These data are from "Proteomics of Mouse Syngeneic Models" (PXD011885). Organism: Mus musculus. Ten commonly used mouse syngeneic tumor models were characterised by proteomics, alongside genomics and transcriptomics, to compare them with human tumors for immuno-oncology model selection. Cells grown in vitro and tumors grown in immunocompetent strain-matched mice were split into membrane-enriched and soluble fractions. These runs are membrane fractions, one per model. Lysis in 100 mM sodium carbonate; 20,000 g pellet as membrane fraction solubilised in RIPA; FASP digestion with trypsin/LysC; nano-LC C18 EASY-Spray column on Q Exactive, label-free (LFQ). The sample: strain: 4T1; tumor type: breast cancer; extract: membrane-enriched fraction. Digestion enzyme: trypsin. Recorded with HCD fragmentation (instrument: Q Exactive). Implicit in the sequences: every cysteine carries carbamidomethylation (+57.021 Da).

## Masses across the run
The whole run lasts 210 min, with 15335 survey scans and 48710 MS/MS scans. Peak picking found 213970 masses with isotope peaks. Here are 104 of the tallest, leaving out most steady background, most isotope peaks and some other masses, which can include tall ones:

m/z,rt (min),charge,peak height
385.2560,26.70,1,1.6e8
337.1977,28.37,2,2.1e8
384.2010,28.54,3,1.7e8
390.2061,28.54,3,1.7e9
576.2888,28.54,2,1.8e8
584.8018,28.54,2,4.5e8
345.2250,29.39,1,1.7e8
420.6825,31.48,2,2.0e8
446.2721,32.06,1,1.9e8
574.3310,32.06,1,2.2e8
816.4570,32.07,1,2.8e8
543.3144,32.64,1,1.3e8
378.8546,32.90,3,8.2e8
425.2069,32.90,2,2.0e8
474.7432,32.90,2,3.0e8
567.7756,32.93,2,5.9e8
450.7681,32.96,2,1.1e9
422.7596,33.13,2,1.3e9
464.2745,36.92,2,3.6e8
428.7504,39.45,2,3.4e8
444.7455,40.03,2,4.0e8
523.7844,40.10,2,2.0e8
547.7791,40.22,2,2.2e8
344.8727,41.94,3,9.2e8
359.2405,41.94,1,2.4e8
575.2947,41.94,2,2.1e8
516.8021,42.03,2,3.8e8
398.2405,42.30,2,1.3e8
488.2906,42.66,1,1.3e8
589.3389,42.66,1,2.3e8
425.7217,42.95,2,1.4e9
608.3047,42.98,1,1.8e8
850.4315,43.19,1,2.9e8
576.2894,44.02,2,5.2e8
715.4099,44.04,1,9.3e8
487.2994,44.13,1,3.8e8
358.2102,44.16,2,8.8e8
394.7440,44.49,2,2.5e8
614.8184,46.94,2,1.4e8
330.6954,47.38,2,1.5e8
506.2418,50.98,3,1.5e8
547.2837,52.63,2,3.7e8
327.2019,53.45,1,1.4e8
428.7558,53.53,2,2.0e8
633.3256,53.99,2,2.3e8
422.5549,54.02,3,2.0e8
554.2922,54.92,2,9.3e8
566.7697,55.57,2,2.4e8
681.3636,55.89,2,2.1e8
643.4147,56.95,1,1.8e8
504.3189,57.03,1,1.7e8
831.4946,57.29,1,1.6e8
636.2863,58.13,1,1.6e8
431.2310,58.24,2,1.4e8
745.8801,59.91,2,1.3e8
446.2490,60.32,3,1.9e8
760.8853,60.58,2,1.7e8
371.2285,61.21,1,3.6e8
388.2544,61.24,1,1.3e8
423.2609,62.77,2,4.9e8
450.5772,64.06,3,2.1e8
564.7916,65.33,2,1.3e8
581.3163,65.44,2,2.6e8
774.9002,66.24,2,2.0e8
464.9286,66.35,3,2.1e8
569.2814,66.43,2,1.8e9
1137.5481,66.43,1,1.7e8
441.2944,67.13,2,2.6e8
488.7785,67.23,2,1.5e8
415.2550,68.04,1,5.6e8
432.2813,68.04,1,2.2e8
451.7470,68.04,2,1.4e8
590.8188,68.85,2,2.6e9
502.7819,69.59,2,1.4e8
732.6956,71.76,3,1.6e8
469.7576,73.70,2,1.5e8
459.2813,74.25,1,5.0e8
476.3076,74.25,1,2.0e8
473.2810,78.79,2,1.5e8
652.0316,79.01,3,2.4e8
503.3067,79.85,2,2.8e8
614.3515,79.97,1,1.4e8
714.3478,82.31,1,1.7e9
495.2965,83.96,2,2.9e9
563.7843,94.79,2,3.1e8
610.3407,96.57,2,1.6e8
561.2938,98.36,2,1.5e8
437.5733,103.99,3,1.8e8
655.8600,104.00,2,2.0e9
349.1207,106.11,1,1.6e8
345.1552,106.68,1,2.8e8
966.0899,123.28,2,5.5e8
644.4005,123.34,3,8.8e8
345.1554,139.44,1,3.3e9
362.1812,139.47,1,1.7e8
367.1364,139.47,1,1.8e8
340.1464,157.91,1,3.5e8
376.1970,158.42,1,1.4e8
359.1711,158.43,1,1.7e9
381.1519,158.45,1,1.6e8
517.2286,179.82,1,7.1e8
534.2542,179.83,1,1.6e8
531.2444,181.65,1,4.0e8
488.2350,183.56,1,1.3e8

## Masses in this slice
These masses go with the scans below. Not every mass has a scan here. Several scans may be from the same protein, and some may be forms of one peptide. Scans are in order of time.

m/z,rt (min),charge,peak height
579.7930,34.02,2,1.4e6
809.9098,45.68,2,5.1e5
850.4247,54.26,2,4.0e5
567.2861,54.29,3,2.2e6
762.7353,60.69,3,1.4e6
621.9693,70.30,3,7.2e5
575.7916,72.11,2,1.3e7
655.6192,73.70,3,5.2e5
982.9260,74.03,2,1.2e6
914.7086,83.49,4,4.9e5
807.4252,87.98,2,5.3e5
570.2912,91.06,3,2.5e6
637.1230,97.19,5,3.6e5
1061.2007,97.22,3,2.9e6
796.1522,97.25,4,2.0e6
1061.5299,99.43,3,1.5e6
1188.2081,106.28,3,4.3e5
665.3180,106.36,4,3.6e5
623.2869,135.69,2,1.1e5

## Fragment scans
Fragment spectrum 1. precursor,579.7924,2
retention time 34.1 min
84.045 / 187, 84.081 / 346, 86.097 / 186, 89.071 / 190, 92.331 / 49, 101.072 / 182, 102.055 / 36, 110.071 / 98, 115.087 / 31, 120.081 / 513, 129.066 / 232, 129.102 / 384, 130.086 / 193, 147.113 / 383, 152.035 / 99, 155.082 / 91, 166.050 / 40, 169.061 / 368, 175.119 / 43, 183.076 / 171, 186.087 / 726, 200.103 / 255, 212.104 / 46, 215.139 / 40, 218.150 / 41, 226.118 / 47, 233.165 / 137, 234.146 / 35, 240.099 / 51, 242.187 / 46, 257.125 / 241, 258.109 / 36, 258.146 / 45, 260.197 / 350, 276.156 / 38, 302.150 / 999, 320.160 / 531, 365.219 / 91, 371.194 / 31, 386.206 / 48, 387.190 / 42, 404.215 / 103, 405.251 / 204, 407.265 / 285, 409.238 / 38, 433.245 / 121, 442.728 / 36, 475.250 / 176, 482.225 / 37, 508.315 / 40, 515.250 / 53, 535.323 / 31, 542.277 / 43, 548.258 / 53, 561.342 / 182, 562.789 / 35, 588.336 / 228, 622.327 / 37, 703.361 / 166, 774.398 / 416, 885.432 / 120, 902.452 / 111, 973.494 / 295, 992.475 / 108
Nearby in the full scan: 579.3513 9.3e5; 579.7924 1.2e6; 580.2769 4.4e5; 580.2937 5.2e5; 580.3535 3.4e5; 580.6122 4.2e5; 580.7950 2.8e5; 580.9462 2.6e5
Peak assignments: 84.05 [imm. E-H2O], 84.08 [imm. K-NH3], 86.10 [imm. L/I], 101.07 [imm. Q], 102.06 [imm. E], 129.10 [y1-H2O], 130.09 [y1-NH3], 147.11 [y1], 169.06 [b2-NH3], 186.09 [b2], 240.10 [b3-NH3], 257.13 [b3], 258.15 [y2-H2O], 276.16 [y2], 371.19 [internal ADLA], 386.21 [y3-H2O], 387.19 [y3-NH3], 404.22 [y3], 442.73 [y8-H2O^2], 475.25 [y4], 542.28 [y10-H2O^2], 588.34 [y5], 703.36 [y6], 774.40 [y7], 885.43 [y8-NH3], 902.45 [y8], 973.49 [y9]
Putative IDs:
* GQAQADLAQEK (almost certain, 99%)
Protein: Nuclear mitotic apparatus protein 1 (Numa1, E9Q7G0)

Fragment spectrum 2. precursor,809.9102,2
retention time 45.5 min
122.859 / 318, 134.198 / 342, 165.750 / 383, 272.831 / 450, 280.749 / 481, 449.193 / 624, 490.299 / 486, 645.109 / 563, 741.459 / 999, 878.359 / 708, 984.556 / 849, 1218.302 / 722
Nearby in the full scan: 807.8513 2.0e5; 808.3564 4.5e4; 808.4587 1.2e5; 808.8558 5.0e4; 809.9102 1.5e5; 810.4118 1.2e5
Peak assignments: 449.19 [b4], 741.46 [y6], 878.36 [b8], 984.56 [y9]
Putative IDs:
* SSHHWGADVRPELK (about even, 60%)
Protein: Stearoyl-CoA desaturase 2 (Scd2, P13011), if the peptide is right

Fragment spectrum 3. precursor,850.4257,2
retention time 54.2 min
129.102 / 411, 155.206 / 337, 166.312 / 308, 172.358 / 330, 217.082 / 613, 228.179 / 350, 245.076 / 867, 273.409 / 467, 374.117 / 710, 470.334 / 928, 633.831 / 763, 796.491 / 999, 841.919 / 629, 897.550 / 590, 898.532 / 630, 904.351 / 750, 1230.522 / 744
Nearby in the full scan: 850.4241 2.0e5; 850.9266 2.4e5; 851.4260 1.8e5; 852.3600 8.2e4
Peak assignments: 129.10 [y1-H2O], 217.08 [a2], 245.08 [b2], 374.12 [b3], 470.33 [y4], 796.49 [y7], 841.92 [parent-NH3^2], 897.55 [y8], 904.35 [b8], 1230.52 [b11]
Putative IDs:
* DEEEDGKTPTQPLLK (highly likely, 90%)
Protein: Solute carrier family 12 member 2 (Slc12a2, P55012)

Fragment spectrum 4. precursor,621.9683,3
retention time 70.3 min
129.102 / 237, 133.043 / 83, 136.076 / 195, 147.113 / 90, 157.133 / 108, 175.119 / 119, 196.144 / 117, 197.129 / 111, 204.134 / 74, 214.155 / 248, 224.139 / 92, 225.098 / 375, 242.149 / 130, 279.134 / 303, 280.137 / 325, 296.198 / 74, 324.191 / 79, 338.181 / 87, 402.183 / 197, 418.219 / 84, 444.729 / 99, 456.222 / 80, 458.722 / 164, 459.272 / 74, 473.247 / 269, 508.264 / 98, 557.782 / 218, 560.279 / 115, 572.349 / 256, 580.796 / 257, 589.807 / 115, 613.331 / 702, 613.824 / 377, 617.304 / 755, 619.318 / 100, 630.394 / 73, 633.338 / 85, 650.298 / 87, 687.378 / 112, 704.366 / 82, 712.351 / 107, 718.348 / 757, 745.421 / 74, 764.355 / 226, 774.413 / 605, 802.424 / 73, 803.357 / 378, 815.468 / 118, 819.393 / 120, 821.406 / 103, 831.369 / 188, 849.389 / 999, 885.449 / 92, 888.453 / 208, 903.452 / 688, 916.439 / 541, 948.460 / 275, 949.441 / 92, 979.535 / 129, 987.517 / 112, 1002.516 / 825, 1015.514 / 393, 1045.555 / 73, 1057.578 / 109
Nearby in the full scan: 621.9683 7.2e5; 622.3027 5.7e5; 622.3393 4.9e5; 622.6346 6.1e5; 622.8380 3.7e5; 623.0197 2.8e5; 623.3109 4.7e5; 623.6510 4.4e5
Peak assignments: 133.04 [imm. C(cam)], 175.12 [y1], 402.18 [b6^2], 418.22 [b3], 456.22 [y4-NH3], 458.72 [b7^2], 473.25 [y4], 508.26 [b8^2], 560.28 [y5], 617.30 [y6], 718.35 [y7], 803.36 [b6], 831.37 [y8-H2O], 849.39 [y8], 888.45 [a7], 916.44 [b7], 948.46 [y9], 987.52 [a8], 1015.51 [b8]
Putative IDs:
* NFRPQCLVMTGSPNSR (almost certain, 99%)
Protein: Solute carrier family 12 member 2 (Slc12a2, P55012)

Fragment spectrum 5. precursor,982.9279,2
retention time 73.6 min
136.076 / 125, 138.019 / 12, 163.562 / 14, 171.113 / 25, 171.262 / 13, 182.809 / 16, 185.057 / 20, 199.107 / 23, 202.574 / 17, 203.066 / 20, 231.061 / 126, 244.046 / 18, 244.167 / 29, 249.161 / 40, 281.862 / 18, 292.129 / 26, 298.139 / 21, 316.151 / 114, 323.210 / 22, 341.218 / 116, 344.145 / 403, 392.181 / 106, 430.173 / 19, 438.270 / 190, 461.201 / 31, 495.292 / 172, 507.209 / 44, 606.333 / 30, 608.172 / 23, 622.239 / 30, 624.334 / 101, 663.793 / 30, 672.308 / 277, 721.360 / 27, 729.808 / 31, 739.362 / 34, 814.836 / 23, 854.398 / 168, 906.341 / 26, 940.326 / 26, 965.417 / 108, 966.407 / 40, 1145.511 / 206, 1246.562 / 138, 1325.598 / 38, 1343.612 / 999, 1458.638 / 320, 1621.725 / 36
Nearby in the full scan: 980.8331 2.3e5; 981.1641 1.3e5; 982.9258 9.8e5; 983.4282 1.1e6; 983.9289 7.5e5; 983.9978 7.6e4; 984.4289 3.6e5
Peak assignments: 136.08 [imm. Y], 171.11 [internal PT-CO], 199.11 [internal PT], 203.07 [a2], 231.06 [b2], 244.17 [y2], 292.13 [internal YQ], 316.15 [a3], 323.21 [y3-H2O], 341.22 [y3], 344.15 [b3], 392.18 [internal DLY], 438.27 [y4], 495.29 [y5], 507.21 [b4], 606.33 [y6-H2O], 622.24 [b5], 624.33 [y6], 663.79 [y12-NH3^2], 672.31 [y12^2], 721.36 [y7-H2O], 739.36 [y7], 854.40 [y8], 965.42 [y9-NH3], 1145.51 [y10], 1246.56 [y11], 1325.60 [y12-H2O], 1343.61 [y12], 1458.64 [y13]
Putative IDs:
* DDLYDPTYQDDEGPPPK (almost certain, 99%)
Protein: Stearoyl-CoA desaturase 2 (Scd2, P13011)

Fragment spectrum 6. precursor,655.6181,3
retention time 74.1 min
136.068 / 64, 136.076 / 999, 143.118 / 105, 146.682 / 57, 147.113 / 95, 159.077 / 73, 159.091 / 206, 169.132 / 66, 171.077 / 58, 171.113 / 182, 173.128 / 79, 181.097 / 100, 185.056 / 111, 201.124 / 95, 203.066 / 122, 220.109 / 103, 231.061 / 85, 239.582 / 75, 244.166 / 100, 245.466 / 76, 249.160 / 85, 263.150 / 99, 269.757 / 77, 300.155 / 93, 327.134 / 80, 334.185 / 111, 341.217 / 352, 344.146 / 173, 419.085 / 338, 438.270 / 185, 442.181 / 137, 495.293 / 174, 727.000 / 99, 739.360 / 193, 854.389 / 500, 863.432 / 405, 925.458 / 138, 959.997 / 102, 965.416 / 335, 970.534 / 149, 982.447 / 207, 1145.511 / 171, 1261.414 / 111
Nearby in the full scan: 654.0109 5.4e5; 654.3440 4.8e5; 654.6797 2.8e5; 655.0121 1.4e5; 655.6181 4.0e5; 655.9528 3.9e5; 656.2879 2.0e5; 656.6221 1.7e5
Same neutral mass as scan 5, at another charge and at about the same time. The peaks in common include that scan's b3, y2, y3, y4, y5, y7, y8 and y10.
Peak assignments: 136.08 [imm. Y], 147.11 [y1], 171.11 [y3^2], 203.07 [a2], 231.06 [b2], 244.17 [y2], 341.22 [y3], 344.15 [b3], 438.27 [y4], 495.29 [y5], 739.36 [y7], 854.39 [y8], 965.42 [y9-NH3], 982.45 [y9], 1145.51 [y10]
Putative IDs:
* DDLYDPTYQDDEGPPPK (almost certain, 99%)
Protein: Stearoyl-CoA desaturase 2 (Scd2, P13011)

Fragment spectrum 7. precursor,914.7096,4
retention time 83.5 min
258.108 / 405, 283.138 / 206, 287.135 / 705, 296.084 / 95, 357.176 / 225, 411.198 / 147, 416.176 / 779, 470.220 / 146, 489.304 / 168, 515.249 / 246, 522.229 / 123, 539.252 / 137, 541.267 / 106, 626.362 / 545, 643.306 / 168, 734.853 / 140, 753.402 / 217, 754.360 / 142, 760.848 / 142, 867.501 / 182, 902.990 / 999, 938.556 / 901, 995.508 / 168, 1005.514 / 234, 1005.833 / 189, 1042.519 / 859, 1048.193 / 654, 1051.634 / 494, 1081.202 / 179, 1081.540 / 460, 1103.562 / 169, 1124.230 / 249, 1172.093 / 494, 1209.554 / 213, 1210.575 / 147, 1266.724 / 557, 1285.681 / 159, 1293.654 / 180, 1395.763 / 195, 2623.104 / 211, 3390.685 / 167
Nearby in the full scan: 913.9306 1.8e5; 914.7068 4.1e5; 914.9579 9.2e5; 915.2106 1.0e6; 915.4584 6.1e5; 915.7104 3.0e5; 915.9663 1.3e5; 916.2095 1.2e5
Peak assignments: 258.11 [internal QE], 283.14 [internal GQP], 287.14 [b3], 357.18 [internal QEV], 411.20 [internal QPGQ], 416.18 [b4], 489.30 [y5], 515.25 [b5], 626.36 [y6], 643.31 [b6], 753.40 [y14-NH3^2], 760.85 [b14-NH3^2], 867.50 [y8], 902.99 [y17^2], 938.56 [y9], 995.51 [y19^2], 1051.63 [y10], 1103.56 [y21^2], 1172.09 [y22^2], 1266.72 [y12]
Putative IDs:
* TGQEVQEEAVEIHSEGQPGQQQSQLAQLHASLAK (highly likely, 90%)
Protein: Nuclear mitotic apparatus protein 1 (Numa1, E9Q7G0)

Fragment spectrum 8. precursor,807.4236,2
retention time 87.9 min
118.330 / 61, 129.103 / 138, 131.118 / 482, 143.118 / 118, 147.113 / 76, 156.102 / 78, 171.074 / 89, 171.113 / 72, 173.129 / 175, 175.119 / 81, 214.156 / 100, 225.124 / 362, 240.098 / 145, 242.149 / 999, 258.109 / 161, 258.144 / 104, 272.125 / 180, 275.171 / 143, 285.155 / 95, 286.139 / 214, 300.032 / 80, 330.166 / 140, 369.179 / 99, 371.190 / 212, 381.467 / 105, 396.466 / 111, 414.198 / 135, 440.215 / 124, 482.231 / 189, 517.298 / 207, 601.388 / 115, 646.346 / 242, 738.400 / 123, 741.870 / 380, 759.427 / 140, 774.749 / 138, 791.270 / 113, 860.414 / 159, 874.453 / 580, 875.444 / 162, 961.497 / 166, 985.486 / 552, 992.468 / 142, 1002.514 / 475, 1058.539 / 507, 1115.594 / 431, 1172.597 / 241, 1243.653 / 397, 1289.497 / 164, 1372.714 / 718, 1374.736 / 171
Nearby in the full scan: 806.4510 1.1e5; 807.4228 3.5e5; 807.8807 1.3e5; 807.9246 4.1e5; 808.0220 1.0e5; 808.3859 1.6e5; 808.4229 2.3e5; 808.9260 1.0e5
Peak assignments: 129.10 [y1-H2O], 147.11 [y1], 214.16 [a2], 225.12 [b2-NH3], 240.10 [internal QE-H2O], 242.15 [b2], 258.11 [internal QE], 258.14 [y2-NH3], 275.17 [y2], 371.19 [b3], 482.23 [b4-NH3], 517.30 [y4], 646.35 [y5], 741.87 [y12-H2O^2], 759.43 [y6], 874.45 [y7], 985.49 [y8-NH3], 1002.51 [y8], 1115.59 [y9], 1243.65 [y10], 1372.71 [y11]
Putative IDs:
* LQEQLQDLEELQK (almost certain, 99%)
Protein: Nuclear mitotic apparatus protein 1 (Numa1, E9Q7G0)

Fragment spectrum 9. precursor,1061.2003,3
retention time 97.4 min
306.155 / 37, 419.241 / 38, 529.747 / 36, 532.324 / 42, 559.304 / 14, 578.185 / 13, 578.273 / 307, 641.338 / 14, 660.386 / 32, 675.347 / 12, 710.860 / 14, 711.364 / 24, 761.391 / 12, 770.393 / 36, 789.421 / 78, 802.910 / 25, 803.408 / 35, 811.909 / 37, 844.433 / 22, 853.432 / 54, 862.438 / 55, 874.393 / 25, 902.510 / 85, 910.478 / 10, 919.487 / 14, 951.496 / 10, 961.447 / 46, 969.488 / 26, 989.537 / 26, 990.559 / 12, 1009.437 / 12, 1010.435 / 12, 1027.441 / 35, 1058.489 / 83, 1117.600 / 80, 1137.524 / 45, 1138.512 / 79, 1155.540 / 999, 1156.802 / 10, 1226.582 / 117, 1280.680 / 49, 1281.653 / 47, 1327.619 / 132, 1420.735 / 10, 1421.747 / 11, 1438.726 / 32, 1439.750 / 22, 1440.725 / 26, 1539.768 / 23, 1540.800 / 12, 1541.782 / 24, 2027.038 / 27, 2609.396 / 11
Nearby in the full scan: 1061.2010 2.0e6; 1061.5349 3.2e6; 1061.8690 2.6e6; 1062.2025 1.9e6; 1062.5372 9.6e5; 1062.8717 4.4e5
Peak assignments: 306.16 [b3], 419.24 [b4], 529.75 [y11^2], 532.32 [b5], 559.30 [b11^2], 578.27 [y12^2], 660.39 [b6], 675.35 [b13-H2O^2], 710.86 [b14-H2O^2], 711.36 [b14-NH3^2], 761.39 [b15-H2O^2], 770.39 [b15^2], 789.42 [b7], 811.91 [b16-H2O^2], 862.44 [b17-H2O^2], 874.39 [y9], 902.51 [b8], 919.49 [b18-NH3^2], 961.45 [y10], 969.49 [b19-H2O^2], 989.54 [b9], 1058.49 [y11], 1117.60 [b11], 1137.52 [y12-H2O], 1138.51 [y12-NH3], 1155.54 [y12], 1226.58 [y13], 1280.68 [b12], 1327.62 [y14], 1420.74 [b14-H2O], 1421.75 [b14-H2O isotope], 1438.73 [b14], 1440.73 [y15], 1539.77 [b15], 1541.78 [y16], 2027.04 [b20]
Putative IDs:
* PAHILQEISGAYSATTTITAPPSGGQQNGGEK (almost certain, 99%)
Protein: Stearoyl-CoA desaturase 2 (Scd2, P13011)

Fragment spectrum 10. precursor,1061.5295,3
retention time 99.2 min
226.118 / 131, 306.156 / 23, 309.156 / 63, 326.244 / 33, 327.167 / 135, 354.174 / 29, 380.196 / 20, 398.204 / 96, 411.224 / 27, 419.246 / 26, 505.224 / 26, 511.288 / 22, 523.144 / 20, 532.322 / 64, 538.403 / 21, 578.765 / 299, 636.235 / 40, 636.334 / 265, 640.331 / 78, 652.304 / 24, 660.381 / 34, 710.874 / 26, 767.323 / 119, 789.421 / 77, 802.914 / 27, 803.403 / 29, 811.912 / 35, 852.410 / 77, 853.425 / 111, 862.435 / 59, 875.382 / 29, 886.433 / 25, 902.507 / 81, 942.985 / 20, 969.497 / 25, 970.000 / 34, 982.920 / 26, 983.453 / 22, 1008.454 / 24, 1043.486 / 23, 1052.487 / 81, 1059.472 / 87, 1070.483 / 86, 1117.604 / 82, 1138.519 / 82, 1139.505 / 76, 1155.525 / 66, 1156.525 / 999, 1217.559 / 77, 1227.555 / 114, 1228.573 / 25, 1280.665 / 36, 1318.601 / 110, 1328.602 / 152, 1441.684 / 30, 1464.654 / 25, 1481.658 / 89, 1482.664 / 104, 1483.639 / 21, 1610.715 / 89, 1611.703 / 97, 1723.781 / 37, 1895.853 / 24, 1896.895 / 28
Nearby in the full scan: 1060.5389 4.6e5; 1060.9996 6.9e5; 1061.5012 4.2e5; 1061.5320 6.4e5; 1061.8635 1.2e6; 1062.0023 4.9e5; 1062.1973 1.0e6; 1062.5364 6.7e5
Relative to scan 9, the neutral mass is about 0.99 Da heavier. Shared peaks include that scan's b3, b4, b5, b6, b7, b8, b11 and b12. Shifted by that mass, divided by the ion's charge: that scan's y9 to 875.38, y11 to 1059.47, y12 to 1156.53, y12^2 to 578.77, y13 to 1227.56.
Peak assignments: 306.16 [b3], 419.25 [b4], 505.22 [y5], 532.32 [b5], 578.77 [y12^2], 660.38 [b6], 710.87 [b14-H2O^2], 789.42 [b7], 811.91 [b16-H2O^2], 862.44 [b17-H2O^2], 875.38 [y9], 902.51 [b8], 969.50 [b19-H2O^2], 970.00 [b19-NH3^2], 1059.47 [y11], 1117.60 [b11], 1138.52 [y12-H2O], 1139.51 [y12-NH3], 1156.53 [y12], 1227.56 [y13], 1280.67 [b12], 1328.60 [y14], 1441.68 [y15]
Putative IDs:
* PAHILQEISGAYSATTTITAPPSGGQQN[+0.9840]GGEK (more likely than not, 80%)
Protein: Stearoyl-CoA desaturase 2 (Scd2, P13011), if the peptide is right

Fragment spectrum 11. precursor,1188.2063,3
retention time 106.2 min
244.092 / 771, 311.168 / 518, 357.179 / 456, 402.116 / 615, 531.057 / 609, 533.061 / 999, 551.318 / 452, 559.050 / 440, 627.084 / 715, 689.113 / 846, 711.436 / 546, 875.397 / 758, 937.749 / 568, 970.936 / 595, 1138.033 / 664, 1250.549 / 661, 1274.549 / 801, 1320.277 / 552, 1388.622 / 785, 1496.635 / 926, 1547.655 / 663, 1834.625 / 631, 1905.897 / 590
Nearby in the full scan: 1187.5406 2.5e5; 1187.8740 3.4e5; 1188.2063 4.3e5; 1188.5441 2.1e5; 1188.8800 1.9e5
Peak assignments: 244.09 [b2], 357.18 [b3], 551.32 [b5-H2O], 875.40 [y7], 1250.55 [y10], 1496.64 [y26^2]
Putative IDs:
* ENILVSMGAVGEGFHNYHHAFPYDYSASEYR selected as M+2 (less likely, 35%)
* ENILVSMGAVGEGFHN[+0.9840]YHHAFPYDYSASEYR selected as M+1 (less likely, 25%)
Protein: Stearoyl-CoA desaturase 2 (Scd2, P13011), if the peptide is right

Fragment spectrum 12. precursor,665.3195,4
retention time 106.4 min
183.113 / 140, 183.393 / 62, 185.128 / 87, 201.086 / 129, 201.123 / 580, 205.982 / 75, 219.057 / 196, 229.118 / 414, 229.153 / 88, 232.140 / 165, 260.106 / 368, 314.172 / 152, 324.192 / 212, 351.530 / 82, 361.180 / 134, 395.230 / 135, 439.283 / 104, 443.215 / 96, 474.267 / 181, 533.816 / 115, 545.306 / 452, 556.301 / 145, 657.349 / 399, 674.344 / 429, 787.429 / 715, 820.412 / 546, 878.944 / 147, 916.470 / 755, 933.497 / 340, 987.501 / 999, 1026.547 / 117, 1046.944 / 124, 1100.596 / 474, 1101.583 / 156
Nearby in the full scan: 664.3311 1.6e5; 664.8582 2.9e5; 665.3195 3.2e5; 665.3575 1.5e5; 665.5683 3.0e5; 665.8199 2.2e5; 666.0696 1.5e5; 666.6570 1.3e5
Peak assignments: 260.11 [b2], 443.22 [y3], 556.30 [y4], 657.35 [y5], 820.41 [y6], 916.47 [y7-NH3], 933.50 [y7]
Putative IDs:
* MQEPSPHTFDDAQLQIYTLMHR (highly likely, 90%)
Protein: Regulator of G-protein signaling 19 (Rgs19, Q9CX84)
Apparently also in the isolation window: EVLAELEALEGR (2+), giving 229.12 [b2], 232.14 [y2], 361.18 [y3], 474.27 [y4], 545.31 [y5], 674.34 [y6], 787.43 [y7], 1100.60 [y10]

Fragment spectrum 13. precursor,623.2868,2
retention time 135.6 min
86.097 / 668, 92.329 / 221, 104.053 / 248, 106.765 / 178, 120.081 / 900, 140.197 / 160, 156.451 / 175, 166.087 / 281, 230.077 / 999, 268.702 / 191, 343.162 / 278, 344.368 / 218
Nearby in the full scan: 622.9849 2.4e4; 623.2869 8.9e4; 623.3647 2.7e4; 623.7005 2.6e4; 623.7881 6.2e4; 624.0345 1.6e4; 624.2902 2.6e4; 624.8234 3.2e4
Peak assignments: 86.10 [imm. L/I], 104.05 [imm. M], 120.08 [imm. F], 166.09 [y1], 230.08 [b2], 343.16 [b3]
Putative IDs:
* DNIYPAFQMF (about even, 45%)
Protein: Solute carrier family 12 member 2 (Slc12a2, P55012), if the peptide is right

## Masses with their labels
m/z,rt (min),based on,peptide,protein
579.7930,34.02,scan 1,GQAQADLAQEK,Numa1
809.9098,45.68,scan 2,SSHHWGADVRPELK (uncertain),"Scd2, if the peptide is right"
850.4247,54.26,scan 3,DEEEDGKTPTQPLLK,Slc12a2
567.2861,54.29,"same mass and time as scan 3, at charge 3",DEEEDGKTPTQPLLK,Slc12a2
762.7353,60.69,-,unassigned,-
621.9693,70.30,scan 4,NFRPQCLVMTGSPNSR,Slc12a2
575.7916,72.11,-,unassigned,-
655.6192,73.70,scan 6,DDLYDPTYQDDEGPPPK,Scd2
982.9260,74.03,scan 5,DDLYDPTYQDDEGPPPK,Scd2
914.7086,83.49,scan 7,TGQEVQEEAVEIHSEGQPGQQQSQLAQLHASLAK,Numa1
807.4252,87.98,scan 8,LQEQLQDLEELQK,Numa1
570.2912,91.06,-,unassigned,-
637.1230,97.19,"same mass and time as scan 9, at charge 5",PAHILQEISGAYSATTTITAPPSGGQQNGGEK,Scd2
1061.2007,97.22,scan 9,PAHILQEISGAYSATTTITAPPSGGQQNGGEK,Scd2
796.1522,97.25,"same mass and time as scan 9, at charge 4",PAHILQEISGAYSATTTITAPPSGGQQNGGEK,Scd2
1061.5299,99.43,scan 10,PAHILQEISGAYSATTTITAPPSGGQQN[+0.9840]GGEK (uncertain),"Scd2, if the peptide is right"
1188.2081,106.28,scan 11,ENILVSMGAVGEGFHNYHHAFPYDYSASEYR selected as M+2 (only a guess),"Scd2, if the peptide is right"
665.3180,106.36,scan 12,MQEPSPHTFDDAQLQIYTLMHR,Rgs19
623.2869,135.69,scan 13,DNIYPAFQMF (only a guess),"Slc12a2, if the peptide is right"

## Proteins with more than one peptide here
- Scans 1, 7 and 8: 3 peptides of Nuclear mitotic apparatus protein 1 (Numa1, E9Q7G0). These scans cover residues 837-870, 1001-1011 and 1613-1625 of its 2094 residues.
- Scans 3 and 4: 2 peptides of Solute carrier family 12 member 2 (Slc12a2, P55012). These scans cover residues 779-794 and 970-984 of its 1205 residues. Scan 13 may belong here too.
- Scans 5, 6 and 9: 2 peptides of Stearoyl-CoA desaturase 2 (Scd2, P13011). These scans cover residues 2-33 and 51-67 of its 358 residues. Scans 2, 10 and 11 may belong here too.